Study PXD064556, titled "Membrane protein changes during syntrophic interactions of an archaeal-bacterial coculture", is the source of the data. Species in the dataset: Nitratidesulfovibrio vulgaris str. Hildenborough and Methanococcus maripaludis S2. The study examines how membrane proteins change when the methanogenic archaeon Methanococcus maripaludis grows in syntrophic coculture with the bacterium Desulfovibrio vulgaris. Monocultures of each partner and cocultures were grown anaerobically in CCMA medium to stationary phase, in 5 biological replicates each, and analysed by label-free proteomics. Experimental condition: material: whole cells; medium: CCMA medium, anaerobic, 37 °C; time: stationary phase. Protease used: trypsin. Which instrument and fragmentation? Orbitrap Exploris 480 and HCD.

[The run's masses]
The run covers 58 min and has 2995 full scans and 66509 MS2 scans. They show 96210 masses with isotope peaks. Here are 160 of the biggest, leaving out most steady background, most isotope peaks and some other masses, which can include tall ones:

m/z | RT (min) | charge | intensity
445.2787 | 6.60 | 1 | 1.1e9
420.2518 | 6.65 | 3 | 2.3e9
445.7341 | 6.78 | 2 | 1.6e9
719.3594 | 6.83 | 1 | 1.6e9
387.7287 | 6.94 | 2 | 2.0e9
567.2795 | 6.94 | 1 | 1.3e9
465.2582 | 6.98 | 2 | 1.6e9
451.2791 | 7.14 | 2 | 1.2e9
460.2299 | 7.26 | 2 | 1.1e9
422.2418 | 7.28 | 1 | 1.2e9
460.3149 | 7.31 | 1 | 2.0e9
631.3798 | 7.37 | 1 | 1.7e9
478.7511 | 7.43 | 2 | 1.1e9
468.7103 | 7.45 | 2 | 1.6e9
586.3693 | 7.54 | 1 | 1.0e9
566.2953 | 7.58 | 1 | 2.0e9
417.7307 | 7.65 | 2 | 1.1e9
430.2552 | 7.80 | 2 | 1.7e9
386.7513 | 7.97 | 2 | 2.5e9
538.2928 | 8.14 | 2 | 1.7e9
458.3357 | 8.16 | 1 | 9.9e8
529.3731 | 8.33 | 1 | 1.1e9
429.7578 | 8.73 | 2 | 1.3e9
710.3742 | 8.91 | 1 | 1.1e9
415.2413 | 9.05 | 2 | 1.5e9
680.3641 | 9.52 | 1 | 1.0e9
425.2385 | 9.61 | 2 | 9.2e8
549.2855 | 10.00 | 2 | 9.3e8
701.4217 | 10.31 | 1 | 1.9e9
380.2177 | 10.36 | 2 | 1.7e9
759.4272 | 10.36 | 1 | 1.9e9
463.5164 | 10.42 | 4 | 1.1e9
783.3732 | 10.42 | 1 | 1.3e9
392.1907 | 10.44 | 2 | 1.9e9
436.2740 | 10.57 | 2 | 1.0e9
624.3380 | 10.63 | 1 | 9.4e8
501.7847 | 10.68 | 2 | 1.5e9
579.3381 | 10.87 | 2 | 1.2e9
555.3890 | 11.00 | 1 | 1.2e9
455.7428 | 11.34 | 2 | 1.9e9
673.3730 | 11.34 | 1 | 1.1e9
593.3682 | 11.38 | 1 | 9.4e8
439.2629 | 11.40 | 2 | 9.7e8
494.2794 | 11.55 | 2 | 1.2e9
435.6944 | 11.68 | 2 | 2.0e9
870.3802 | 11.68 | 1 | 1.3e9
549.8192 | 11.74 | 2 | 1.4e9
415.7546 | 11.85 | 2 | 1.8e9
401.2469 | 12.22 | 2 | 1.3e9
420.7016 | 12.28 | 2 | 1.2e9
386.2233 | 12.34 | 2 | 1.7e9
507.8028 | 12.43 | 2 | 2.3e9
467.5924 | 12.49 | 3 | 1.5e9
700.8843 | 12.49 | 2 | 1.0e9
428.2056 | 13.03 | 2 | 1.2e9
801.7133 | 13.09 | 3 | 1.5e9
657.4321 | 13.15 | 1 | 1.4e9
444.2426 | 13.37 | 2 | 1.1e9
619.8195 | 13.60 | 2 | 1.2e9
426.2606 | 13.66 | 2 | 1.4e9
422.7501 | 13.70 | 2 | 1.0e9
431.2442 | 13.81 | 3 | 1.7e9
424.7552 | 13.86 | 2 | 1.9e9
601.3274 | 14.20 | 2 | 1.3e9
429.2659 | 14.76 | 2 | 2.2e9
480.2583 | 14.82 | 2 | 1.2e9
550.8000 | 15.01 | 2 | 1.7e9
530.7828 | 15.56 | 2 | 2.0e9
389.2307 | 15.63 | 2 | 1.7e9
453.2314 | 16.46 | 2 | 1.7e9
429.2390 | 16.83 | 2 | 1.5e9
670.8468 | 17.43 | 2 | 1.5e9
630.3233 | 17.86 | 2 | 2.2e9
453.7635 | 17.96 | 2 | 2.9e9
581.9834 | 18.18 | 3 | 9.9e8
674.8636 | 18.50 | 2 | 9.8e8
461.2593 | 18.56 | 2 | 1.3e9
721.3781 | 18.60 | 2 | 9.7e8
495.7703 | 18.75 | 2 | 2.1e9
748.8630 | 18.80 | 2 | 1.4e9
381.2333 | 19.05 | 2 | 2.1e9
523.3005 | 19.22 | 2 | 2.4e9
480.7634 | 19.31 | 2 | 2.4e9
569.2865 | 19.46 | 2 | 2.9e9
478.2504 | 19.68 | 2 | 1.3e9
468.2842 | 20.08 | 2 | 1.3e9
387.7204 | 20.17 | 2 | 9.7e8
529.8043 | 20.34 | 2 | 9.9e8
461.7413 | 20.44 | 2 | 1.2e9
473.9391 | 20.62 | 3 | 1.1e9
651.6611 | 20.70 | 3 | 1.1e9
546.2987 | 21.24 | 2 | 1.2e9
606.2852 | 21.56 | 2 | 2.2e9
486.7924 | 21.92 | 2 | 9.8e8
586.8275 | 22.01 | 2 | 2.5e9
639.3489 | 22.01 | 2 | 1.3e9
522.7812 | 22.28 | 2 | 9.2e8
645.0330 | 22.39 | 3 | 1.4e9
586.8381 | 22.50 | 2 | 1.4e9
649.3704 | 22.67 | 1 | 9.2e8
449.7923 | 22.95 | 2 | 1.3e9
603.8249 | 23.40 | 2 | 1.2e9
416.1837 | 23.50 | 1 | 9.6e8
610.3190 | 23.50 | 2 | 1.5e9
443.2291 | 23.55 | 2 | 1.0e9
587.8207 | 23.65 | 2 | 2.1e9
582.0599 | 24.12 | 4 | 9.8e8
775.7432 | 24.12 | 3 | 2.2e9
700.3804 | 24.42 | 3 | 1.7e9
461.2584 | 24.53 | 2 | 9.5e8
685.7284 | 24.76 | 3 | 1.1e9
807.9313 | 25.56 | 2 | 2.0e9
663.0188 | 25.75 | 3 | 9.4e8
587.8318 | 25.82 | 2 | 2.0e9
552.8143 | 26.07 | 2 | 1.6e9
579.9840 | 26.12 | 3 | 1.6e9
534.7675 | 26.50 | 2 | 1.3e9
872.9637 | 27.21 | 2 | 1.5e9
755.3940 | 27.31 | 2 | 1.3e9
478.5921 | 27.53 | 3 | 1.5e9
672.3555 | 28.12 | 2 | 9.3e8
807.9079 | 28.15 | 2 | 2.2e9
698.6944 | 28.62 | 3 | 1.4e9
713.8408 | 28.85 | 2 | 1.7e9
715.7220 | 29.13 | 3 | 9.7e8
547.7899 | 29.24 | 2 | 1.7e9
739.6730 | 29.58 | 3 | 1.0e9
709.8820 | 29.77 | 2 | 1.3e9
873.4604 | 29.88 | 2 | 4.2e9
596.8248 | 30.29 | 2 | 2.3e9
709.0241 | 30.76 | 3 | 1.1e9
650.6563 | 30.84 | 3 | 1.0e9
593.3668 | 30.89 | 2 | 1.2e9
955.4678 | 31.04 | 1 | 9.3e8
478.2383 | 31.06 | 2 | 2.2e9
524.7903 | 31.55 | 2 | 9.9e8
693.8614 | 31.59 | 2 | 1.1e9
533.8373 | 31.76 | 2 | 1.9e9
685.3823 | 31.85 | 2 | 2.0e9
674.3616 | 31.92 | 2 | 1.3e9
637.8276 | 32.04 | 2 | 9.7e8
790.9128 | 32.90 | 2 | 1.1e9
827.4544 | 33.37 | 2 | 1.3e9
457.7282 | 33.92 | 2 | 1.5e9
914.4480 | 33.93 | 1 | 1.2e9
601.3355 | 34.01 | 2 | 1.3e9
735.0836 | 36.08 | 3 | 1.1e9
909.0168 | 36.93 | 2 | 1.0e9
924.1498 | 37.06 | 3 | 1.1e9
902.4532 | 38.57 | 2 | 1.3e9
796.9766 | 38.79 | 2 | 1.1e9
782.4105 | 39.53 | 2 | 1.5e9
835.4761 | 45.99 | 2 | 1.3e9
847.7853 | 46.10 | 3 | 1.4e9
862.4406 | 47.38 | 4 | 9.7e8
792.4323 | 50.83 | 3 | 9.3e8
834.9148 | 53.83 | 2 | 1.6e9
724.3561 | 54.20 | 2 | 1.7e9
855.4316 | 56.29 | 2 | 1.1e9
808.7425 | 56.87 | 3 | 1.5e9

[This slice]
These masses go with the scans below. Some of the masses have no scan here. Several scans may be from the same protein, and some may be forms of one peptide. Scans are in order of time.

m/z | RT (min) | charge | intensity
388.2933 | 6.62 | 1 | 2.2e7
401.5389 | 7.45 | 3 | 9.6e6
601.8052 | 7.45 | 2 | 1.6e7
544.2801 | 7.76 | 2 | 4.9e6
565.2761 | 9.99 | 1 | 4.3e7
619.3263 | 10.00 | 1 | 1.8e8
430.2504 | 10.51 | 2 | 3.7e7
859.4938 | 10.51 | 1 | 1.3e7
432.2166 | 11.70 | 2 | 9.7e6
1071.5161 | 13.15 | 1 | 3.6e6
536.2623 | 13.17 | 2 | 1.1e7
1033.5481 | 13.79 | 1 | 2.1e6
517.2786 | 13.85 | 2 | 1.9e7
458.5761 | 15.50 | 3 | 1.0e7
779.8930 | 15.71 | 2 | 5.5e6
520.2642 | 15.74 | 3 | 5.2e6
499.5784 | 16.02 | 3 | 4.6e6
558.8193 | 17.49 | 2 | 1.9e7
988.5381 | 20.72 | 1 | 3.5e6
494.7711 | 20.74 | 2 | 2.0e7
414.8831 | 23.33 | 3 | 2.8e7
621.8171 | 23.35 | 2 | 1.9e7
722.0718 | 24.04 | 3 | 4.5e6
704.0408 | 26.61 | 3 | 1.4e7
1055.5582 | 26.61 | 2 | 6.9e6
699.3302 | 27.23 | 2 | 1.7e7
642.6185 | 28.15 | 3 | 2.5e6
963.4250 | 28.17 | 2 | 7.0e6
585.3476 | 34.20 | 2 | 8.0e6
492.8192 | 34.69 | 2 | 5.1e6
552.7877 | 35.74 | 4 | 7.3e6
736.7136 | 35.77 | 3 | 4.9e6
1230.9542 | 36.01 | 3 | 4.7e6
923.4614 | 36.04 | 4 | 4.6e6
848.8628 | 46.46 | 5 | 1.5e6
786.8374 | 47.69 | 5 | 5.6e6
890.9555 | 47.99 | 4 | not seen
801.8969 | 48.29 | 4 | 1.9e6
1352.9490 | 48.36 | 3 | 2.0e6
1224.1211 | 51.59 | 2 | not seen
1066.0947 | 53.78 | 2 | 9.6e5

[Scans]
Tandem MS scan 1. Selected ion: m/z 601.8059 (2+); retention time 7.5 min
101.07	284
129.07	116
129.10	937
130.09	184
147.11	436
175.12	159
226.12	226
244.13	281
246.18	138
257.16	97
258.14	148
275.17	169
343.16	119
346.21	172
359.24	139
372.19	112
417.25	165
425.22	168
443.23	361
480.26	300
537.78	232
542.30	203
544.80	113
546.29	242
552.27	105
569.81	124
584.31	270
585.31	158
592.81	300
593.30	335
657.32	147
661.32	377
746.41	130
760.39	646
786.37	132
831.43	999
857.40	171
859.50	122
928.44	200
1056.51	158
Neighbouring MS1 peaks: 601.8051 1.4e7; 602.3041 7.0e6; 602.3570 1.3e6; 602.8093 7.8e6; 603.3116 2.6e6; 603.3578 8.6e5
Peaks accounted for:
147.11	y1 +K
275.17	y2 +Q
346.21	y3 +A
417.25	y4 +A
546.29	y5 +E
661.32	y6 +D
760.39	y7 +V
831.43	y8 +A
480.26	y9++ +K
537.78	y10++ +D
129.07	b2 +GA
372.19	b4 +DK
443.23	b5 +A
542.30	b6 +V
657.32	b7 +D
786.37	b8 +E
857.40	b9 +A
928.44	b10 +A
1056.51	b11 +Q
129.10	y1-H2O
130.09	y1-NH3
257.16	y2-H2O
258.14	y2-NH3
425.22	b5-H2O
101.07	a2
244.13	int. DK
Leading candidate: GADKAVDEAAQK
Certainty: 99%
Protein: Zinc finger/thioredoxin putative domain-containing protein (DVU_1589, Q72BP5, Nitratidesulfovibrio vulgaris)

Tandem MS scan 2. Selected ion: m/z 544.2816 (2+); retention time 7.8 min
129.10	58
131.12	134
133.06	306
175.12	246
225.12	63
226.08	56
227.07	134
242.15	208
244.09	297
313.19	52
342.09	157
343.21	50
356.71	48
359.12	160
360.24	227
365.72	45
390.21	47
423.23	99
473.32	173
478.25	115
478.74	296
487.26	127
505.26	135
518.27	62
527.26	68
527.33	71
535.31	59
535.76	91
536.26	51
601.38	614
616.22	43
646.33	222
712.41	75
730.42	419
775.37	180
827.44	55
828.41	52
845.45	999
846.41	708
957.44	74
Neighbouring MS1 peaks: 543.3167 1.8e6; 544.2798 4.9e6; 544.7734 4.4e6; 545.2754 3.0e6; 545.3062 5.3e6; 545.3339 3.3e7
Peaks accounted for:
175.12	y1 +R
390.21	y4 +SAG
518.27	y5 +Q
646.33	y7 +GA
775.37	y8 +E
846.41	y9 +A
242.15	b2 +LQ
313.19	b3 +A
957.44	y10-NH3
225.12	b2-NH3
535.76	prec-NH3++
Leading candidate: LQAEGAQSAGR
Certainty: 99%
Protein: Adenylate cyclase (DVU_1600, Q72BN5, Nitratidesulfovibrio vulgaris)

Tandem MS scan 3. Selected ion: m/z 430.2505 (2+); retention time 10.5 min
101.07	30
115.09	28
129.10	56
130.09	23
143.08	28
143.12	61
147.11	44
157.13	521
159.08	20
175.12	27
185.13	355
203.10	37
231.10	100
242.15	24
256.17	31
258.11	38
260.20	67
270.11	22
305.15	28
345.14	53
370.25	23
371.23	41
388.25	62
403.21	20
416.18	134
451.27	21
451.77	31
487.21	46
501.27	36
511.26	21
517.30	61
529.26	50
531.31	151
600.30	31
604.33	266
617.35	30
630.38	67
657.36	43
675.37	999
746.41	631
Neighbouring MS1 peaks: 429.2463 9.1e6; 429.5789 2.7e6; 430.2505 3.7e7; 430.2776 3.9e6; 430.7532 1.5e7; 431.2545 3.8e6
Peaks accounted for:
147.11	y1 +K
260.20	y2 +I
388.25	y3 +Q
517.30	y4 +E
604.33	y5 +S
675.37	y6 +A
746.41	y7 +A
185.13	b2 +LA
256.17	b3 +A
600.30	b6 +SEQ
129.10	y1-H2O
130.09	y1-NH3
370.25	y3-H2O
371.23	y3-NH3
657.36	y6-H2O
157.13	a2
115.09	int. AA-CO
143.08	int. AA
159.08	int. AS
242.15	int. QI
258.11	int. EQ
345.14	int. SEQ
416.18	int. ASEQ
101.07	immonium Q
Leading candidate: LAASEQIK
Certainty: 99%
Protein: Zinc finger/thioredoxin putative domain-containing protein (DVU_1589, Q72BP5, Nitratidesulfovibrio vulgaris)

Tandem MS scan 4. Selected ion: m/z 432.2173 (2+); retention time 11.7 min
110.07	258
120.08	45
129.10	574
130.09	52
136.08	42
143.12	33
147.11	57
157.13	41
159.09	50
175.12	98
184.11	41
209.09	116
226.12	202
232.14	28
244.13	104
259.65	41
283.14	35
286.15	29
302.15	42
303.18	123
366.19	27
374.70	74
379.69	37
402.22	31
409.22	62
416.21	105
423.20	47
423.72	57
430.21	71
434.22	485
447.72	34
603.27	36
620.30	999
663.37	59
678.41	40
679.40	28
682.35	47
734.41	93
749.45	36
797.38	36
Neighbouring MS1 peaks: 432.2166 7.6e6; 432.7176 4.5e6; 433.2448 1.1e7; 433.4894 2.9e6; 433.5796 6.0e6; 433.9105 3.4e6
Peaks accounted for:
175.12	y1 +R
232.14	y2 +G
303.18	y3 +A
434.22	y4 +M
620.30	y5 +W
374.70	y6++ +K
244.13	b2 +DK
430.21	b3 +W
286.15	y3-NH3
416.21	y4-H2O
603.27	y5-NH3
366.19	y6-NH3++
226.12	b2-H2O
402.22	a3
159.09	immonium W
Leading candidate: DKWMAGR
Certainty: 99%
Protein: Probable nicotinate-nucleotide adenylyltransferase (nadD, Q72AN8, Nitratidesulfovibrio vulgaris)

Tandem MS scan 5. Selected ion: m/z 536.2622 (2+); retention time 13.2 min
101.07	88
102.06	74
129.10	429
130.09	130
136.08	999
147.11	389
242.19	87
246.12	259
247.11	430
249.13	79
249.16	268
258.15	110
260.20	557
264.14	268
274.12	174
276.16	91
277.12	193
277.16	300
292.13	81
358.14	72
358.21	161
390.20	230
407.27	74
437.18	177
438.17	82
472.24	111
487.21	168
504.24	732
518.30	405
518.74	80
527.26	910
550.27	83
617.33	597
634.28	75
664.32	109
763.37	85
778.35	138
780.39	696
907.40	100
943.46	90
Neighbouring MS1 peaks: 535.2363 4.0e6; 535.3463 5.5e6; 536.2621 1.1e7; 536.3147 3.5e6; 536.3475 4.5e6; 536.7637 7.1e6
Peaks accounted for:
147.11	y1 +K
276.16	y2 +E
390.20	y3 +N
504.24	y4 +N
617.33	y5 +I
780.39	y6 +Y
943.46	y7 +Y
472.24	y7++
292.13	b2 +QY
129.10	y1-H2O
130.09	y1-NH3
258.15	y2-H2O
487.21	y4-NH3
763.37	y6-NH3
274.12	b2-H2O
437.18	b3-H2O
438.17	b3-NH3
550.27	b4-H2O
664.32	b5-H2O
778.35	b6-H2O
907.40	b7-H2O
101.07	a1
264.14	a2
527.26	prec-H2O++
249.16	int. YI-CO
277.16	int. YI
358.14	int. NNE
102.06	immonium E
136.08	immonium Y
Leading candidate: QYYINNEK
Certainty: 99%
Protein: Zinc finger/thioredoxin putative domain-containing protein (DVU_1589, Q72BP5, Nitratidesulfovibrio vulgaris)

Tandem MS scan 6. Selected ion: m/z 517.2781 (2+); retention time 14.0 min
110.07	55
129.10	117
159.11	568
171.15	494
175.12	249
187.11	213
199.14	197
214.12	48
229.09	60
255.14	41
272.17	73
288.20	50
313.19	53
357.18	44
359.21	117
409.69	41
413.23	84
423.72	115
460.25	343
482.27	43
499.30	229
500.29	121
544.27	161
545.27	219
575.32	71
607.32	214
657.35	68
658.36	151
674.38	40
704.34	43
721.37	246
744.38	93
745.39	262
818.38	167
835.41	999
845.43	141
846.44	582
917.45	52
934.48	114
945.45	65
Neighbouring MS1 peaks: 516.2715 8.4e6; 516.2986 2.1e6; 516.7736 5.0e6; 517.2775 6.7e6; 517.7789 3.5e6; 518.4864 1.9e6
Peaks accounted for:
175.12	y1 +R
272.17	y2 +P
359.21	y3 +S
460.25	y4 +T
607.32	y5 +F
721.37	y6 +N
835.41	y7 +N
934.48	y8 +V
199.14	b2 +VV
313.19	b3 +N
255.14	y2-NH3
704.34	y6-NH3
818.38	y7-NH3
409.69	y7-NH3++
917.45	y8-NH3
171.15	a2
214.12	int. VN
229.09	int. NN
Leading candidate: VVNNFTSPR
Certainty: 99%
Protein: Zinc finger/thioredoxin putative domain-containing protein (DVU_1589, Q72BP5, Nitratidesulfovibrio vulgaris)
Likely also present: SVTSIMTHR [z=2] - b2 187.11, y3 413.23, y4 544.27, y5 657.35, y6 744.38, y7 845.43

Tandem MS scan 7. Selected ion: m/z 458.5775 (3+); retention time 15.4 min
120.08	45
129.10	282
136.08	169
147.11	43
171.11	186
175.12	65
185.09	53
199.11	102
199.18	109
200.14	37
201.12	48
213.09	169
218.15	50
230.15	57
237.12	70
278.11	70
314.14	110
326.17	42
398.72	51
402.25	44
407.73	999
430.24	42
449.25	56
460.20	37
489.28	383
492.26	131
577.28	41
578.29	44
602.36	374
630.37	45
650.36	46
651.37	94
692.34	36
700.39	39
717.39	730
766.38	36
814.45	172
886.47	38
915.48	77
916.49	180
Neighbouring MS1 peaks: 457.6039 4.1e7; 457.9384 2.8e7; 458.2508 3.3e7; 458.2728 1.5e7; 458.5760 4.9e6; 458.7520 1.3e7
Peaks accounted for:
147.11	y1 +K
218.15	y2 +A
430.24	y4 +PD
886.47	y9
492.26	y10++ +P
278.11	b2 +YN
129.10	y1-H2O
200.14	y2-H2O
201.12	y2-NH3
136.08	immonium Y
Leading candidate: YNLPDAAAKPDAK
Certainty: 90%
Protein: Zinc finger/thioredoxin putative domain-containing protein (DVU_1589, Q72BP5, Nitratidesulfovibrio vulgaris)
Likely also present: TPDLSQVR [z=2] - y1 175.12, b2 199.11, b3 314.14, y3 402.25, y4 489.28, y5 602.36, y6 717.39, y7 814.45

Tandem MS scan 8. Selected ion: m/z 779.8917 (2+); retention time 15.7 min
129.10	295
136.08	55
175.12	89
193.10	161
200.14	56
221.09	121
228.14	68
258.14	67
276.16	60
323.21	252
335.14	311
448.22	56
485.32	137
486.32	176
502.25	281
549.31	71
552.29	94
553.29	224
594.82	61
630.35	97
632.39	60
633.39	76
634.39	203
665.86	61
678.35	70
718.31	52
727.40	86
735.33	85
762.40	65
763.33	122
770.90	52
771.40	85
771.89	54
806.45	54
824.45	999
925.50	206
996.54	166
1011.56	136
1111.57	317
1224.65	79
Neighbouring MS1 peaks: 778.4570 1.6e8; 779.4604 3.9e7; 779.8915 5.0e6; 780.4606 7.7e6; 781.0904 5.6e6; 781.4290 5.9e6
Peaks accounted for:
276.16	y2 +EK
502.25	y4 +PE
630.35	y5 +K
727.40	y6 +P
824.45	y7 +P
925.50	y8 +T
996.54	y9 +A
1111.57	y10 +D
1224.65	y11 +L
221.09	b2 +GY
335.14	b3 +N
448.22	b4 +L
735.33	b7 +DAT
129.10	y1-H2O
258.14	y2-H2O
806.45	y7-H2O
193.10	a2
200.14	int. NL-CO
228.14	int. NL
323.21	int. PPK
549.31	int. PPKPE
678.35	int. PPKPEE
136.08	immonium Y
Leading candidate: GYNLDATPPKPEEK
Certainty: 99%
Protein: Zinc finger/thioredoxin putative domain-containing protein (DVU_1589, Q72BP5, Nitratidesulfovibrio vulgaris)

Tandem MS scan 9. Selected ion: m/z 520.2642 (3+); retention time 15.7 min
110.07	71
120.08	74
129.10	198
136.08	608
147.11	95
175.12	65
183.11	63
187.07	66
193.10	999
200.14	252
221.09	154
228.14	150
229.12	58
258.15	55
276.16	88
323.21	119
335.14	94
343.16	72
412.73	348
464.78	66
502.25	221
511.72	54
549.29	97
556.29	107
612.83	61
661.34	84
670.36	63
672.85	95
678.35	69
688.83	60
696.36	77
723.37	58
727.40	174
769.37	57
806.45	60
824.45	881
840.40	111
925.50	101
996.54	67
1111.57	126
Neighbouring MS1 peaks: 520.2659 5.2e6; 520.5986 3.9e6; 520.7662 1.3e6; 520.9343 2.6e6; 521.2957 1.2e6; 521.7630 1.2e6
Same neutral mass as scan 8, in a different charge state and at about the same time. Recurring here: that scan's b3, y2, y4, y6, y7, y8, y9 and y10.
Peaks accounted for:
147.11	y1 +K
276.16	y2 +E
502.25	y4 +PE
727.40	y6 +PK
824.45	y7 +P
412.73	y7++
925.50	y8 +T
996.54	y9 +A
1111.57	y10 +D
556.29	y10++
612.83	y11++ +L
221.09	b2 +GY
335.14	b3 +N
129.10	y1-H2O
258.15	y2-H2O
806.45	y7-H2O
661.34	y12-NH3++
193.10	a2
187.07	int. DA
200.14	int. NL-CO
228.14	int. NL
229.12	int. LD
323.21	int. PPK
343.16	int. NLD
678.35	int. PPKPEE
136.08	immonium Y
Leading candidate: GYNLDATPPKPEEK
Certainty: 99%
Protein: Zinc finger/thioredoxin putative domain-containing protein (DVU_1589, Q72BP5, Nitratidesulfovibrio vulgaris)

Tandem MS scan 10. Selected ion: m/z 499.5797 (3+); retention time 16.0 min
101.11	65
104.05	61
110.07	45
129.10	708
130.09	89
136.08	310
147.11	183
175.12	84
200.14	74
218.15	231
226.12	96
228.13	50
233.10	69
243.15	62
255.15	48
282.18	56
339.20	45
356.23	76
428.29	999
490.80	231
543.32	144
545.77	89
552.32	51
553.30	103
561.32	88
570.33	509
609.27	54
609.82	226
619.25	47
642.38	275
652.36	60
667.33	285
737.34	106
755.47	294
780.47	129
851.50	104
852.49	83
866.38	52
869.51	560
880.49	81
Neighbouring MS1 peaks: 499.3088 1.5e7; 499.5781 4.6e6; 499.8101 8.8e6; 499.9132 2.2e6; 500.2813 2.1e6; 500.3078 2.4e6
Peaks accounted for:
175.12	y1 +R
561.32	y4 +WSL
545.77	y8++
609.82	y9++ +K
667.33	y10++ +D
101.11	immonium K
136.08	immonium Y
Leading candidate: YDKEREDWSLR
Certainty: 99%
Protein: Adenylate cyclase (DVU_1600, Q72BN5, Nitratidesulfovibrio vulgaris)
Likely also present: KNIVDPLAK [z=2] - y1 147.11, y2 218.15, b2 243.15, b3 356.23, y4 428.29, y5 543.32, b5 570.33, y6 642.38, y7 755.47, b7 780.47, b8 851.50, y8 869.51

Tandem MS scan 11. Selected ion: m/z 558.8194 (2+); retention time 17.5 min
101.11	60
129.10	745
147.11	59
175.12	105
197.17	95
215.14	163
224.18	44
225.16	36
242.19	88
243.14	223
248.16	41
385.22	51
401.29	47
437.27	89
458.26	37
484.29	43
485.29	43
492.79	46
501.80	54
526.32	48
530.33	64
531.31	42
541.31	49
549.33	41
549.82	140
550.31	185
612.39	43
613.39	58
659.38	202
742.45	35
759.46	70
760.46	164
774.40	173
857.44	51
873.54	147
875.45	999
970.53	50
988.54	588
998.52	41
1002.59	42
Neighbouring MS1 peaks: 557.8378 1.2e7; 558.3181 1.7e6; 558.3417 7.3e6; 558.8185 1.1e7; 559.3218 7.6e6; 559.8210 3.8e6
Peaks accounted for:
175.12	y1 +R
401.29	y3 +LI
530.33	y4 +E
659.38	y5 +E
774.40	y6 +D
875.45	y7 +T
988.54	y8 +L
242.19	b2 +KL
458.26	b4 +TD
857.44	y7-H2O
970.53	y8-H2O
224.18	b2-H2O
225.16	b2-NH3
101.11	a1
549.82	prec-H2O++
215.14	int. LT
Leading candidate: KLTDEELIR
Certainty: 99%
Protein: Rubrerythrin diiron-binding domain-containing protein (MMP1608, Q6LWU6, Methanococcus maripaludis)
Likely also present: LEIFKVHTK [z=2] - y1 147.11, b2 243.14, y2 248.16, y3 385.22, y4 484.29, y5 612.39, y6 759.46

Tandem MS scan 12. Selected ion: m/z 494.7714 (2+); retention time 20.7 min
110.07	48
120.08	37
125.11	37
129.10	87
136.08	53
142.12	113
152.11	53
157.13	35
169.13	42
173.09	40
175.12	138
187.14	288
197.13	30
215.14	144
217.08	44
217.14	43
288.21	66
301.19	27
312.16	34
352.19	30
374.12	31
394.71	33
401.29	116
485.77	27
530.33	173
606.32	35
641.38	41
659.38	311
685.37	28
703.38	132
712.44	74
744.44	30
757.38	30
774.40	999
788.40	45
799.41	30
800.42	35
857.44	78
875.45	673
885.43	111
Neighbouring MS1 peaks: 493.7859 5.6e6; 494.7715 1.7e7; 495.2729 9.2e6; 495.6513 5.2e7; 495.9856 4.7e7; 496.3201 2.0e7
Compared with scan 11, this peptide measures about 128.10 Da lighter. The peaks in common include that scan's y1, y3, y4, y5, y6 and y7.
Peaks accounted for:
175.12	y1 +R
288.21	y2 +I
401.29	y3 +L
530.33	y4 +E
659.38	y5 +E
774.40	y6 +D
875.45	y7 +T
215.14	b2 +LT
757.38	y6-NH3
857.44	y7-H2O
197.13	b2-H2O
312.16	b3-H2O
187.14	a2
485.77	prec-H2O++
217.08	int. TD
374.12	int. DEE
Leading candidate: LTDEELIR
Certainty: 99%
Protein: Rubrerythrin diiron-binding domain-containing protein (MMP1608, Q6LWU6, Methanococcus maripaludis)

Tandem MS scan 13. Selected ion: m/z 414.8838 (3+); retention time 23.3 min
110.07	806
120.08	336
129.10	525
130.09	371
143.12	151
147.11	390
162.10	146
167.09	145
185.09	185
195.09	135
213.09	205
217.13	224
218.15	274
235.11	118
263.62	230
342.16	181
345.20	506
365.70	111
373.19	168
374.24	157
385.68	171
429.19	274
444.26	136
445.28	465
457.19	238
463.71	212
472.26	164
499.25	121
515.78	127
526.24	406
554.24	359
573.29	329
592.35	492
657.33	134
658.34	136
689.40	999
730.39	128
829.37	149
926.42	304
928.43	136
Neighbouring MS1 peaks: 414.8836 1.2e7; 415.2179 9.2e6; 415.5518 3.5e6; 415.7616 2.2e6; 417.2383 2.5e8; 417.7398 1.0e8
Peaks accounted for:
147.11	y1 +K
218.15	y2 +A
374.24	y4 +GV
445.28	y5 +A
592.35	y6 +F
689.40	y7 +P
345.20	y7++
515.78	y10++ +FGH
573.29	y11++ +D
213.09	b2 +PD
554.24	b5 +FGH
926.42	b9
463.71	b9++
129.10	y1-H2O
130.09	y1-NH3
185.09	a2
526.24	a5
167.09	int. GH-CO
195.09	int. GH
342.16	int. FGH
373.19	int. PFAG
457.19	int. DFGH
472.26	int. PFAGV
110.07	immonium H
120.08	immonium F
Leading candidate: PDFGHPFAGVAK
Certainty: 99%
Protein: Rubrerythrin diiron-binding domain-containing protein (MMP1608, Q6LWU6, Methanococcus maripaludis)

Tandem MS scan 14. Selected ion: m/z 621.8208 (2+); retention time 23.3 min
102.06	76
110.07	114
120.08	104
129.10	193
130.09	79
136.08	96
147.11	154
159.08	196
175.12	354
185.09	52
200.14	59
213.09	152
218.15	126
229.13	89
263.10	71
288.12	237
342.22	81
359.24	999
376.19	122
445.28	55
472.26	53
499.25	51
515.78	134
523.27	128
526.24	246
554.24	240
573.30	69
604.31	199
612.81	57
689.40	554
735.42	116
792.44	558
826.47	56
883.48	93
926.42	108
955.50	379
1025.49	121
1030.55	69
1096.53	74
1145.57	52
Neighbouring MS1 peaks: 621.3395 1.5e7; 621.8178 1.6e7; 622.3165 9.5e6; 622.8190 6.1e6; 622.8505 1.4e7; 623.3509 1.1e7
The same neutral mass as scan 13, at another charge and at about the same time. The peaks in common include that scan's b5, b9, y1, y2, y5, y7, y10++ and y11++.
Peaks accounted for:
147.11	y1 +K
218.15	y2 +A
445.28	y5 +AGV
689.40	y7 +PF
826.47	y8 +H
883.48	y9 +G
1030.55	y10 +F
515.78	y10++
1145.57	y11 +D
573.30	y11++
213.09	b2 +PD
554.24	b5 +FGH
926.42	b9
1025.49	b10 +V
1096.53	b11 +A
129.10	y1-H2O
130.09	y1-NH3
200.14	y2-H2O
185.09	a2
526.24	a5
612.81	prec-H2O++
472.26	int. PFAGV
110.07	immonium H
120.08	immonium F
Leading candidate: PDFGHPFAGVAK
Certainty: 99%
Protein: Rubrerythrin diiron-binding domain-containing protein (MMP1608, Q6LWU6, Methanococcus maripaludis)

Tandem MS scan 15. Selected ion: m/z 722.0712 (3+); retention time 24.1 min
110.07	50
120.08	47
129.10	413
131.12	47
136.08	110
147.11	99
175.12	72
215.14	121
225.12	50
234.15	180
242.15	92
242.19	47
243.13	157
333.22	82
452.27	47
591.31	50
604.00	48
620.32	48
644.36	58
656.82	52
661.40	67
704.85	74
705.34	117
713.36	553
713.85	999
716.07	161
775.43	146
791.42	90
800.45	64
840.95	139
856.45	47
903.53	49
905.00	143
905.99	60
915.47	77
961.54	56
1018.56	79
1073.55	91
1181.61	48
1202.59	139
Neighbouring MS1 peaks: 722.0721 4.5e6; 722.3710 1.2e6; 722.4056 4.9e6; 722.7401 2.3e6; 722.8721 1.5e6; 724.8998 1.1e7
Peaks accounted for:
147.11	y1 +K
234.15	y2 +S
333.22	y3 +V
661.40	y7
775.43	y8 +N
903.53	y9 +K
452.27	y9++
1018.56	y10 +D
1181.61	y11 +Y
591.31	y11++
791.42	y15++
840.95	y16++ +V
905.00	y17++ +K
961.54	y18++ +I
243.13	b2 +EL
129.10	y1-H2O
644.36	y7-NH3
225.12	b2-H2O
215.14	a2
716.07	prec-H2O+++
136.08	immonium Y
Leading candidate: ELIKVEASLYDKNGATVVSK
Certainty: 99%
Protein: Zinc finger/thioredoxin putative domain-containing protein (DVU_1589, Q72BP5, Nitratidesulfovibrio vulgaris)

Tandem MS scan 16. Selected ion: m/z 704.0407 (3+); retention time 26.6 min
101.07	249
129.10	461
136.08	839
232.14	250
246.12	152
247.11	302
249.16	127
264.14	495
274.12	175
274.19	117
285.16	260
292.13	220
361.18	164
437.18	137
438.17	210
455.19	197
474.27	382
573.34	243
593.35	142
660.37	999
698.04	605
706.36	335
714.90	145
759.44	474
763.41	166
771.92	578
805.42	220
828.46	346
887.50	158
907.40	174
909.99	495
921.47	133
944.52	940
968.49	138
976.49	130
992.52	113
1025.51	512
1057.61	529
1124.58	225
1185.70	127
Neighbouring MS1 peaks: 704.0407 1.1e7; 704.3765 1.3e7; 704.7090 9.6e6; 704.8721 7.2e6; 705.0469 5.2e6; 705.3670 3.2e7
Peaks accounted for:
232.14	y2 +GR
361.18	y3 +E
474.27	y4 +I
573.34	y5 +V
660.37	y6 +S
759.44	y7 +V
887.50	y8 +Q
944.52	y9 +G
1057.61	y10 +L
1185.70	y11 +K
593.35	y11++
714.90	y13++ +NE
771.92	y14++ +N
828.46	y15++ +I
909.99	y16++ +Y
292.13	b2 +QY
455.19	b3 +Y
763.41	y14-NH3++
274.12	b2-H2O
437.18	b3-H2O
438.17	b3-NH3
907.40	b7-H2O
101.07	a1
264.14	a2
698.04	prec-H2O+++
285.16	int. GQV
136.08	immonium Y
Leading candidate: QYYINNEKLGQVSVIEGR
Certainty: 99%
Protein: Zinc finger/thioredoxin putative domain-containing protein (DVU_1589, Q72BP5, Nitratidesulfovibrio vulgaris)

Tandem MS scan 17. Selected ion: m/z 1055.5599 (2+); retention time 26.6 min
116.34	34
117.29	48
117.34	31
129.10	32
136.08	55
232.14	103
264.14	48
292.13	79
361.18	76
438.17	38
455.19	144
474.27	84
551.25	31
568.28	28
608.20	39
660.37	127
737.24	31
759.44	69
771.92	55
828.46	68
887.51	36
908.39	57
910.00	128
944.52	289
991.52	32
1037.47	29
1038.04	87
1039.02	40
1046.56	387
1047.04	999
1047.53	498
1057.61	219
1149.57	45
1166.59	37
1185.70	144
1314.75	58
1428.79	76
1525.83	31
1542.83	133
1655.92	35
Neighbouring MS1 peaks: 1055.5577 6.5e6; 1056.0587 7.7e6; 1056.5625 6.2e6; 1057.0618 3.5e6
The same neutral mass as scan 16, in a different charge state and at about the same time. Shared peaks include that scan's y7, y8, y9, y10, y11, y14++, y15++ and y16++.
Peaks accounted for:
232.14	y2 +GR
361.18	y3 +E
474.27	y4 +I
660.37	y6 +SV
759.44	y7 +V
887.51	y8 +Q
944.52	y9 +G
1057.61	y10 +L
1185.70	y11 +K
1314.75	y12 +E
1428.79	y13 +N
1542.83	y14 +N
771.92	y14++
1655.92	y15 +I
828.46	y15++
910.00	y16++ +Y
991.52	y17++ +Y
292.13	b2 +QY
455.19	b3 +Y
568.28	b4 +I
1166.59	b9
438.17	b3-NH3
551.25	b4-NH3
908.39	b7-NH3
1149.57	b9-NH3
264.14	a2
1047.04	prec-NH3++
136.08	immonium Y
Leading candidate: QYYINNEKLGQVSVIEGR
Certainty: 99%
Protein: Zinc finger/thioredoxin putative domain-containing protein (DVU_1589, Q72BP5, Nitratidesulfovibrio vulgaris)

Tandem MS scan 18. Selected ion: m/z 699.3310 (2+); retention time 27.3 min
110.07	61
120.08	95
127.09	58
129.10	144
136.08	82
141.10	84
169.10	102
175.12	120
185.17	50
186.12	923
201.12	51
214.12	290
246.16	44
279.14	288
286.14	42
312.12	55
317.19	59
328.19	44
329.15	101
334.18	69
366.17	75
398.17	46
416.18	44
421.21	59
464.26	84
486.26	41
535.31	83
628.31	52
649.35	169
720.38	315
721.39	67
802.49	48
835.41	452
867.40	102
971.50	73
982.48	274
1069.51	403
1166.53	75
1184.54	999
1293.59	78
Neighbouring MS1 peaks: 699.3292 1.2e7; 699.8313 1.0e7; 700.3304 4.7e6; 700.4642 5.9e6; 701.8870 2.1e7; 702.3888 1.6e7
Peaks accounted for:
175.12	y1 +R
246.16	y2 +A
317.19	y3 +A
464.26	y4 +F
535.31	y5 +A
649.35	y6 +N
720.38	y7 +A
835.41	y8 +D
982.48	y9 +F
1069.51	y10 +S
1184.54	y11 +D
214.12	b2 +NV
329.15	b3 +D
416.18	b4 +S
1166.53	y11-H2O
312.12	b3-NH3
398.17	b4-H2O
186.12	a2
120.08	immonium F
Leading candidate: NVDSFDANAFAAR
Certainty: 99%
Protein: Uncharacterized protein (DVU_2650, Q728F3, Nitratidesulfovibrio vulgaris)

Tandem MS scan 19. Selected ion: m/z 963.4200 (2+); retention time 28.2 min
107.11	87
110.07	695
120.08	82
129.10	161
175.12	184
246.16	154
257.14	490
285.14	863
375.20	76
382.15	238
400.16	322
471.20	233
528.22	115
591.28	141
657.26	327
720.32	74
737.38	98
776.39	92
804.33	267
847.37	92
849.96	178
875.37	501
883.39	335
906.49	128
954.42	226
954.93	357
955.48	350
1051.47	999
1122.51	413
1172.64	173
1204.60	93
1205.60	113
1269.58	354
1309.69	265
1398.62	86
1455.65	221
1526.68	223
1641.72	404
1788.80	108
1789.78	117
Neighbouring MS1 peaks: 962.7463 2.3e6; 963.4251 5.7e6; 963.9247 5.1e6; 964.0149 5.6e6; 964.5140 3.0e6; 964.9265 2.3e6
Peaks accounted for:
175.12	y1 +R
246.16	y2 +A
375.20	y3 +E
591.28	y5 +SE
720.32	y6 +E
954.42	y8 +SF
1051.47	y9 +P
1122.51	y10 +A
1269.58	y11 +F
1398.62	y12 +E
1455.65	y13 +G
1526.68	y14 +A
1641.72	y15 +D
285.14	b2 +HF
400.16	b3 +D
471.20	b4 +A
528.22	b5 +G
657.26	b6 +E
804.33	b7 +F
875.37	b8 +A
382.15	b3-H2O
257.14	a2
110.07	immonium H
120.08	immonium F
Leading candidate: HFDAGEFAPSFESEEAR
Certainty: 99%
Protein: Periplasmic [NiFe] hydrogenase small subunit 1 (hynB1, Q06173, Nitratidesulfovibrio vulgaris)

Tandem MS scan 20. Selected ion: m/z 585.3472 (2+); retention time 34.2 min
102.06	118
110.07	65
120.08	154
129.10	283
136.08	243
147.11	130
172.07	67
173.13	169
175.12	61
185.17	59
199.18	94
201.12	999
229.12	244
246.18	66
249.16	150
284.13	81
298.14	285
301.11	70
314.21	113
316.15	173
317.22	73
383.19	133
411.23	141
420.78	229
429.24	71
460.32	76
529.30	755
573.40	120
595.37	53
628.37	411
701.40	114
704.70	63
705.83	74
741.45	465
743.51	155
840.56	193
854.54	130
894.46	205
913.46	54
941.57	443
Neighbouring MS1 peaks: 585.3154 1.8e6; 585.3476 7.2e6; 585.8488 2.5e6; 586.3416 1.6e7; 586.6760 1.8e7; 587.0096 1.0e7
Peaks accounted for:
147.11	y1 +K
246.18	y2 +V
317.22	y3 +A
529.30	y5 +PD
628.37	y6 +V
741.45	y7 +L
854.54	y8 +L
941.57	y9 +S
229.12	b2 +DI
316.15	b3 +S
429.24	b4 +L
129.10	y1-H2O
298.14	b3-H2O
411.23	b4-H2O
201.12	a2
284.13	int. PDA
314.21	int. ISL
Leading candidate: DISLLVPDAVK
Certainty: 99%
Protein: Probable nicotinate-nucleotide adenylyltransferase (nadD, Q72AN8, Nitratidesulfovibrio vulgaris)

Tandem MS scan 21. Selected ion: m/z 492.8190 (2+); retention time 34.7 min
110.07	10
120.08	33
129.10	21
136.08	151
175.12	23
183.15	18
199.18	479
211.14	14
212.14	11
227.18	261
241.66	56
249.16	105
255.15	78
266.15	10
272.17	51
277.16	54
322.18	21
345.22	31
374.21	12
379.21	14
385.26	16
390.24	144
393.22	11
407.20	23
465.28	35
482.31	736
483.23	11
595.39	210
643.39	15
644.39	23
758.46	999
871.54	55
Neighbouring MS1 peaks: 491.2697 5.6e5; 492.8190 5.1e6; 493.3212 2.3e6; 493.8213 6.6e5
Peaks accounted for:
175.12	y1 +R
272.17	y2 +P
385.26	y3 +L
482.31	y4 +P
241.66	y4++
595.39	y5 +L
758.46	y6 +Y
871.54	y7 +I
227.18	b2 +LI
390.24	b3 +Y
255.15	y2-NH3
465.28	y4-NH3
199.18	a2
183.15	int. LP-CO
211.14	int. LP
249.16	int. IY-CO
277.16	int. IY
374.21	int. YLP
136.08	immonium Y
Leading candidate: LIYLPLPR
Certainty: 99%
Protein: Probable nicotinate-nucleotide adenylyltransferase (nadD, Q72AN8, Nitratidesulfovibrio vulgaris)

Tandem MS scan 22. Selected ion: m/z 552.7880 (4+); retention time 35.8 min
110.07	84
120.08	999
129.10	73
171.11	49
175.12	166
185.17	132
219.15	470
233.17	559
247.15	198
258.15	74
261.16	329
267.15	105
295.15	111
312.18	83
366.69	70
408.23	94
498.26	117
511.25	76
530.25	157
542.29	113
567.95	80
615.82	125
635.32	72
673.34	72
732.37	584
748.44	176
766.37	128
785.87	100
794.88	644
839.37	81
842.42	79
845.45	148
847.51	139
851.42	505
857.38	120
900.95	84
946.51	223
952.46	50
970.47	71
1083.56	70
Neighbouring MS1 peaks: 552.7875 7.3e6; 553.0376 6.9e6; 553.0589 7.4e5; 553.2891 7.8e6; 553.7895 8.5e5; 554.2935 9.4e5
Peaks accounted for:
175.12	y1 +R
312.18	y2 +H
498.26	y3 +W
635.32	y4 +H
732.37	y5 +P
366.69	y5++
845.45	y6 +L
946.51	y7 +T
1083.56	y8 +H
542.29	y8++
615.82	y9++ +F
673.34	y10++ +D
766.37	y12++ +GE
511.25	y12+++
794.88	y13++ +G
530.25	y13+++
851.42	y14++ +L
567.95	y14+++
900.95	y15++ +V
261.16	b2 +LF
408.23	b3 +F
785.87	y13-H2O++
842.42	y14-H2O++
233.17	a2
171.11	int. LG
219.15	int. FV-CO
247.15	int. FV
267.15	int. FF-CO
295.15	int. FF
110.07	immonium H
120.08	immonium F
Leading candidate: LFFVLGGEDFHTLPHWHR
Certainty: 99%
Protein: Probable nicotinate-nucleotide adenylyltransferase (nadD, Q72AN8, Nitratidesulfovibrio vulgaris)

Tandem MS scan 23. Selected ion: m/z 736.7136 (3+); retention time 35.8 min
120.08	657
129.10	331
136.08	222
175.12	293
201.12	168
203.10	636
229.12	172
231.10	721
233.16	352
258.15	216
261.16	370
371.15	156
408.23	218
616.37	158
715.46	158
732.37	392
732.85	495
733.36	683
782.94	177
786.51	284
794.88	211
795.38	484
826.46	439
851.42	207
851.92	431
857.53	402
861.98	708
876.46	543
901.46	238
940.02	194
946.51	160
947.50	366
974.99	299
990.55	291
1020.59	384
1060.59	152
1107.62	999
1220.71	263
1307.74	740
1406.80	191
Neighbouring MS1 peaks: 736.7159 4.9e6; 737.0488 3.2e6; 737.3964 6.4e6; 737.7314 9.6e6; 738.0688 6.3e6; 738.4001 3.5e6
The same neutral mass as scan 22, in a different charge state and at about the same time. Shared peaks include that scan's b2, b3, y1, y5, y7, y13++ and y14++.
Peaks accounted for:
175.12	y1 +R
732.37	y5
946.51	y7 +TL
794.88	y13++
851.42	y14++ +L
261.16	b2 +LF
408.23	b3 +F
233.16	a2
120.08	immonium F
Leading candidate: LFFVLGGEDFHTLPHWHR
Certainty: 90%
Protein: Probable nicotinate-nucleotide adenylyltransferase (nadD, Q72AN8, Nitratidesulfovibrio vulgaris)

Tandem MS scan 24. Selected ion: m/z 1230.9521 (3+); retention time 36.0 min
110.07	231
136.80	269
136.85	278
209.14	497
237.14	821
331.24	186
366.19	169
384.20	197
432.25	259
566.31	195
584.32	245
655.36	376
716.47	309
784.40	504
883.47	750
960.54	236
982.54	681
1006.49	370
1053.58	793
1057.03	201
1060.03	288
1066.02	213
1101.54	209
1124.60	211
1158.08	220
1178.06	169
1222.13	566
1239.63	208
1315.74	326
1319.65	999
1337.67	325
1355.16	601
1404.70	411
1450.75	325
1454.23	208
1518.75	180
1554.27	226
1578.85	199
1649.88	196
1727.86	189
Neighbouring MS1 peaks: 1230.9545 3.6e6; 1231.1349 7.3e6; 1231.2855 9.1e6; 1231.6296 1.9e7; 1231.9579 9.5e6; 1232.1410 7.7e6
Peaks accounted for:
432.25	y4
1006.49	y21++
1057.03	y22++ +T
1178.06	y25++ +GGQ
1319.65	y28++ +PSV
1355.16	y29++ +A
1404.70	y30++ +V
1454.23	y31++ +V
1518.75	y32++ +E
1554.27	y33++ +A
1727.86	y36++ +FSL
237.14	b2 +HV
384.20	b3 +F
584.32	b5 +SL
655.36	b6 +A
784.40	b7 +E
883.47	b8 +V
982.54	b9 +V
1053.58	b10 +A
1578.85	b16
1158.08	b24++
366.19	b3-H2O
566.31	b5-H2O
209.14	a2
110.07	immonium H
Leading candidate: HVFSLAEVVAPSVGGQTPGHDAASASGSDVSDIIGEVK
Certainty: 90%
Protein: Zinc finger/thioredoxin putative domain-containing protein (DVU_1589, Q72BP5, Nitratidesulfovibrio vulgaris)
Likely also present: TFTIADYAKLDFDEDSGKIALK [z=2] - y3 331.24, y7 716.47, y9 960.54, b10 1124.60, b11 1239.63, y12 1337.67, y13 1450.75, y15 1649.88

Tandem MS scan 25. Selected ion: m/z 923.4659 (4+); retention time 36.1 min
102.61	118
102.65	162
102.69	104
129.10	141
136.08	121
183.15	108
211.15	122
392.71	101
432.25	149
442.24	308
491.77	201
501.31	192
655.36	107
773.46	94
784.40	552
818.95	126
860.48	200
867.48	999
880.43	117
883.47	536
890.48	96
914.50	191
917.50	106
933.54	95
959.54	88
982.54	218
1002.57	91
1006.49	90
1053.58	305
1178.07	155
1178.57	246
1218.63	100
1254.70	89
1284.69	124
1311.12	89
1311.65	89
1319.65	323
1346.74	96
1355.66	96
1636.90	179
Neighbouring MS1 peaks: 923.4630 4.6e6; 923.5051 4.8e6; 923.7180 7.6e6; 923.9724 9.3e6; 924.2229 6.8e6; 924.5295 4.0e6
Same neutral mass as scan 24, at another charge and at about the same time. Shared peaks include that scan's b7, b8, b9, b10, y4, y21++, y25++ and y28++.
Peaks accounted for:
432.25	y4
860.48	y8
959.54	y9 +V
1218.63	y12 +GSD
1006.49	y21++
1178.07	y25++
1319.65	y28++ +PSV
655.36	b6
784.40	b7 +E
392.71	b7++
883.47	b8 +V
442.24	b8++
982.54	b9 +V
491.77	b9++
1053.58	b10 +A
129.10	y1-H2O
1311.12	y28-NH3++
1178.57	y25++ M+1
Leading candidate: HVFSLAEVVAPSVGGQTPGHDAASASGSDVSDIIGEVK
Certainty: 90%
Protein: Zinc finger/thioredoxin putative domain-containing protein (DVU_1589, Q72BP5, Nitratidesulfovibrio vulgaris)

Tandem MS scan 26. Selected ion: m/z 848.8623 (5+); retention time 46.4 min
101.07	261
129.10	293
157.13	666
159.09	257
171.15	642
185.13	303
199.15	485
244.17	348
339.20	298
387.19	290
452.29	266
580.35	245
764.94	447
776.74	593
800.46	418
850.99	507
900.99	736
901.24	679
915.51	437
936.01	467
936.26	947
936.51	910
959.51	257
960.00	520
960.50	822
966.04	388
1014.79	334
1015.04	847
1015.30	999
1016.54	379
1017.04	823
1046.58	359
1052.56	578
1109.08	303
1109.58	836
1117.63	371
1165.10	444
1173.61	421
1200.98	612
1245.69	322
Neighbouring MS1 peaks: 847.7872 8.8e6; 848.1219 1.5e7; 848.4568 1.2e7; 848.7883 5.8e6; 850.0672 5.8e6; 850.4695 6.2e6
Peaks accounted for: none
Leading candidate: unidentified

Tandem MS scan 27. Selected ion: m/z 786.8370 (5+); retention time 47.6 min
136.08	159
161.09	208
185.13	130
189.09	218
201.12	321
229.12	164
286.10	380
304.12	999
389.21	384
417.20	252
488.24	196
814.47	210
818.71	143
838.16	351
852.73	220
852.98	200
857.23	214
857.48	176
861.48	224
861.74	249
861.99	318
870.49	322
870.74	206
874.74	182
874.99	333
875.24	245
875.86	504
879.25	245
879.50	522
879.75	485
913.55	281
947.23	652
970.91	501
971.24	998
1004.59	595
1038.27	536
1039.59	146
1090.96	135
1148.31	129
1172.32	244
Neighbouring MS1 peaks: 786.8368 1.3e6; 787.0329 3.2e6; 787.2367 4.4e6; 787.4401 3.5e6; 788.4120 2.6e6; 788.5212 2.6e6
Peaks accounted for: none
Leading candidate: unidentified

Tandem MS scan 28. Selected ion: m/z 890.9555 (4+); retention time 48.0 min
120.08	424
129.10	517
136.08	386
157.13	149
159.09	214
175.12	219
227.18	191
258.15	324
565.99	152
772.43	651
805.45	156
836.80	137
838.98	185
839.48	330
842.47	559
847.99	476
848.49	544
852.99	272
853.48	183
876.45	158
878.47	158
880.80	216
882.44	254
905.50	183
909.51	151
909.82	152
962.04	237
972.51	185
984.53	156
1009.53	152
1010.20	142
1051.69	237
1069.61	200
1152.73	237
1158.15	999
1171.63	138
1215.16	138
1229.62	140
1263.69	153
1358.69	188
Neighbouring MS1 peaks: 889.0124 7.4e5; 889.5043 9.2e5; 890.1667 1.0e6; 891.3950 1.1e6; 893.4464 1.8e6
Peaks accounted for:
175.12	y1 +R
847.99	y14++
905.50	y15++ +D
962.04	y16++ +I
842.47	y22+++
909.51	y24+++ +SN
1009.53	y26+++ +NW
838.98	y14-H2O++
839.48	y14-NH3++
120.08	immonium F
159.09	immonium W
848.49	y14++ M+1
Leading candidate: AADEFNWSNPSGFTLIDPVVVDLDRVRLEER with an M+1 precursor
Certainty: 35%
Next best: AADEFNWSN(deam)PSGFTLIDPVVVDLDRVRLEER 10%; AADEFN(deam)WSNPSGFTLIDPVVVDLDRVRLEER 10%
Protein: Uncharacterized protein (DVU_2650, Q728F3, Nitratidesulfovibrio vulgaris), if the peptide is right

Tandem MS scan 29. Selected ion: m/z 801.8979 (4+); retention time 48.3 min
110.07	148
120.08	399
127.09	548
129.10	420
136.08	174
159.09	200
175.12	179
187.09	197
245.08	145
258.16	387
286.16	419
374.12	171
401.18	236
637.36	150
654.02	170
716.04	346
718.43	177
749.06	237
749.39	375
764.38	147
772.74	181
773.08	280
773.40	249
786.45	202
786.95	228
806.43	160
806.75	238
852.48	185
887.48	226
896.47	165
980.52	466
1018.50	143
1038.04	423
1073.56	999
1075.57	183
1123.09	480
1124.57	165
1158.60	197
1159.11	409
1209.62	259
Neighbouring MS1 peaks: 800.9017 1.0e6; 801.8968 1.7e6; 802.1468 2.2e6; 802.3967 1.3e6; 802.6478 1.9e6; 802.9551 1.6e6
Peaks accounted for:
175.12	y1 +R
786.45	y14++
887.48	y16++ +AM
980.52	y18++ +GE
654.02	y18+++
1038.04	y19++ +D
1073.56	y20++ +A
716.04	y20+++
1123.09	y21++ +V
749.06	y21+++
1158.60	y22++ +A
772.74	y22+++
806.43	y23+++ +T
286.16	b2 +VW
401.18	b3 +D
258.16	a2
245.08	int. DE
374.12	int. DEE
110.07	immonium H
120.08	immonium F
136.08	immonium Y
159.09	immonium W
749.39	y21+++ M+1
773.08	y22+++ M+1
786.95	y14++ M+1
1159.11	y22++ M+1
Leading candidate: VWDEEETAVADGEAMHAILTGLGYRPAFR
Certainty: 90%
Protein: Adenylate cyclase (DVU_1600, Q72BN5, Nitratidesulfovibrio vulgaris)

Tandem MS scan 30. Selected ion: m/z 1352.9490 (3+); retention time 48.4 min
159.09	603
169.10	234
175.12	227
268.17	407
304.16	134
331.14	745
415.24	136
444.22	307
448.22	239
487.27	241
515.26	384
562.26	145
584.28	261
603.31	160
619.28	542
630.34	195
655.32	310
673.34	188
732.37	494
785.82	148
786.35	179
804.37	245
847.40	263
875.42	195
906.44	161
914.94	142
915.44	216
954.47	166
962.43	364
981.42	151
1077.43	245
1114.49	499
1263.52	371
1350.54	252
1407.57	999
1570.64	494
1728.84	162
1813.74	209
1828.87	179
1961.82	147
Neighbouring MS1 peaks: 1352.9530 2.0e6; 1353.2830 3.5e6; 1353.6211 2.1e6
Peaks accounted for: none
Leading candidate: no confident match
A peptide near this m/z would explain some peaks: SGWLASAMASYKLDM(ox)VTPAVFGWYGSGEDDDLGNGSER [z=3] - y1 175.12, y2 304.16, b3 331.14, b4 444.22, y4 448.22, b5 515.26, y5 562.26, y6 619.28, b8 804.37, y13 1350.54, y17 1813.74, b17 1828.87

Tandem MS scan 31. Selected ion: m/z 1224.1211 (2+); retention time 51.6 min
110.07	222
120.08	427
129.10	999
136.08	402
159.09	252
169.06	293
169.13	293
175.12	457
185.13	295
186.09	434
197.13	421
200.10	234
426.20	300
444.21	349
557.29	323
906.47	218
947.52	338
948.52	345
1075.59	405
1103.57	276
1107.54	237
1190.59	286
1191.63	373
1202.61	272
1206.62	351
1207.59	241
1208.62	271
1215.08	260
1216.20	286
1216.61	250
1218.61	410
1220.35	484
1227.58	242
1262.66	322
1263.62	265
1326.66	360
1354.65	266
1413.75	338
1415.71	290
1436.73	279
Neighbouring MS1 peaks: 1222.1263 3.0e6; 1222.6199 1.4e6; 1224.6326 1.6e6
Peaks accounted for: none
Leading candidate: not identified

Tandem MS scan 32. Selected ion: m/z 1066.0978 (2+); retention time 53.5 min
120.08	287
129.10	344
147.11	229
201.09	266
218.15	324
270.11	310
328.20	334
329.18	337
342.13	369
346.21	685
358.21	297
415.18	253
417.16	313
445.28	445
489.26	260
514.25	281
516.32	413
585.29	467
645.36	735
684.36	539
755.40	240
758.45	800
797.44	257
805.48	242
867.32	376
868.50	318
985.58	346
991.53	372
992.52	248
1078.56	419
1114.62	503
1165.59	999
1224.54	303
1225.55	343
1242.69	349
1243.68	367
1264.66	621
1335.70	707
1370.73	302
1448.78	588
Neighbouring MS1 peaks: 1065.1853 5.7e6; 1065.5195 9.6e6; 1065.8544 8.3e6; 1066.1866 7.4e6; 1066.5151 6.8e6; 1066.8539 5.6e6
Peaks accounted for: none
Leading candidate: no confident match

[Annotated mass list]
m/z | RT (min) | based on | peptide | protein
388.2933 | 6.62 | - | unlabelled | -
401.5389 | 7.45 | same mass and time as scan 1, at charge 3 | GADKAVDEAAQK | Zinc finger/thioredoxin putative domain-containing protein (Q72BP5)
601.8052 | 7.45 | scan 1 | GADKAVDEAAQK | Zinc finger/thioredoxin putative domain-containing protein (Q72BP5)
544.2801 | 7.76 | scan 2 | LQAEGAQSAGR | Adenylate cyclase (Q72BN5)
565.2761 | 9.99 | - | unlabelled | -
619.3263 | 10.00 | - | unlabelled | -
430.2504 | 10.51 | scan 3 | LAASEQIK | Zinc finger/thioredoxin putative domain-containing protein (Q72BP5)
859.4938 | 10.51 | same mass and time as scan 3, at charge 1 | LAASEQIK | Zinc finger/thioredoxin putative domain-containing protein (Q72BP5)
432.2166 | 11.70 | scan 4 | DKWMAGR | nadD
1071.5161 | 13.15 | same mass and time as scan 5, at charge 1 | QYYINNEK | Zinc finger/thioredoxin putative domain-containing protein (Q72BP5)
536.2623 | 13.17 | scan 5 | QYYINNEK | Zinc finger/thioredoxin putative domain-containing protein (Q72BP5)
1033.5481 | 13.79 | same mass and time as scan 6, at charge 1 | VVNNFTSPR | Zinc finger/thioredoxin putative domain-containing protein (Q72BP5)
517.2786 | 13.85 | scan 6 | VVNNFTSPR | Zinc finger/thioredoxin putative domain-containing protein (Q72BP5)
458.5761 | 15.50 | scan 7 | YNLPDAAAKPDAK | Zinc finger/thioredoxin putative domain-containing protein (Q72BP5)
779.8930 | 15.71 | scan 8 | GYNLDATPPKPEEK | Zinc finger/thioredoxin putative domain-containing protein (Q72BP5)
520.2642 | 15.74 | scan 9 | GYNLDATPPKPEEK | Zinc finger/thioredoxin putative domain-containing protein (Q72BP5)
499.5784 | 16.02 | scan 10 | YDKEREDWSLR | Adenylate cyclase (Q72BN5)
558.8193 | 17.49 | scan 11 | KLTDEELIR | Rubrerythrin diiron-binding domain-containing protein (Q6LWU6)
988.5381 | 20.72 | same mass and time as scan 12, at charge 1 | LTDEELIR | Rubrerythrin diiron-binding domain-containing protein (Q6LWU6)
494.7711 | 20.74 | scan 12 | LTDEELIR | Rubrerythrin diiron-binding domain-containing protein (Q6LWU6)
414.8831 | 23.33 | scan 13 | PDFGHPFAGVAK | Rubrerythrin diiron-binding domain-containing protein (Q6LWU6)
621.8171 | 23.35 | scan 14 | PDFGHPFAGVAK | Rubrerythrin diiron-binding domain-containing protein (Q6LWU6)
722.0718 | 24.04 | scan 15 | ELIKVEASLYDKNGATVVSK | Zinc finger/thioredoxin putative domain-containing protein (Q72BP5)
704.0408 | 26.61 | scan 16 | QYYINNEKLGQVSVIEGR | Zinc finger/thioredoxin putative domain-containing protein (Q72BP5)
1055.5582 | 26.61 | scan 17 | QYYINNEKLGQVSVIEGR | Zinc finger/thioredoxin putative domain-containing protein (Q72BP5)
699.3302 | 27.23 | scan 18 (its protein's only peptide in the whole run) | NVDSFDANAFAAR | Uncharacterized protein (Q728F3) (rests on one peptide)
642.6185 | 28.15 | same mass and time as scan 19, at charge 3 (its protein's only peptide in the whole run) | HFDAGEFAPSFESEEAR | hynB1 (rests on one peptide)
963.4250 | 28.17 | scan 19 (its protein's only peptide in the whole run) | HFDAGEFAPSFESEEAR | hynB1 (rests on one peptide)
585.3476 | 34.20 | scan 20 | DISLLVPDAVK | nadD
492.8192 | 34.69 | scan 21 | LIYLPLPR | nadD
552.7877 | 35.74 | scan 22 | LFFVLGGEDFHTLPHWHR | nadD
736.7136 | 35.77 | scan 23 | LFFVLGGEDFHTLPHWHR | nadD
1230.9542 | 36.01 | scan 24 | HVFSLAEVVAPSVGGQTPGHDAASASGSDVSDIIGEVK | Zinc finger/thioredoxin putative domain-containing protein (Q72BP5)
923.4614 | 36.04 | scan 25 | HVFSLAEVVAPSVGGQTPGHDAASASGSDVSDIIGEVK | Zinc finger/thioredoxin putative domain-containing protein (Q72BP5)
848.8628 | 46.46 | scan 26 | unlabelled | -
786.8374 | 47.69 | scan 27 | unlabelled | -
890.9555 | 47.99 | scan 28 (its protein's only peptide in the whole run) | AADEFNWSNPSGFTLIDPVVVDLDRVRLEER with an M+1 precursor (only a guess) | Uncharacterized protein (Q728F3), if the peptide is right (rests on one peptide)
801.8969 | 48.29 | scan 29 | VWDEEETAVADGEAMHAILTGLGYRPAFR | Adenylate cyclase (Q72BN5)
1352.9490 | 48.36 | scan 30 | unlabelled | -
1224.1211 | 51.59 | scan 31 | unlabelled | -
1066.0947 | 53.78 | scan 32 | unlabelled | -

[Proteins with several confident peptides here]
- Scans 1, 3, 5, 6, 7, 8, 9, 15, 16, 17, 24 and 25: 9 peptides of Zinc finger/thioredoxin putative domain-containing protein (DVU_1589, Q72BP5, Nitratidesulfovibrio vulgaris). These scans cover residues 12-24, 32-83, 113-132 and 141-187 of its 262 residues.
- Scans 2, 10 and 29: 3 peptides of Adenylate cyclase (DVU_1600, Q72BN5, Nitratidesulfovibrio vulgaris). These scans cover residues 21-31 and 84-123 of its 203 residues.
- Scans 4, 20, 21, 22 and 23: 4 peptides of Probable nicotinate-nucleotide adenylyltransferase (nadD, Q72AN8, Nitratidesulfovibrio vulgaris). These scans cover residues 101-118, 174-181 and 191-208 of its 234 residues.
- Scans 11, 12, 13 and 14: 3 peptides of Rubrerythrin diiron-binding domain-containing protein (MMP1608, Q6LWU6, Methanococcus maripaludis). These scans cover residues 2-13 and 16-24 of its 102 residues.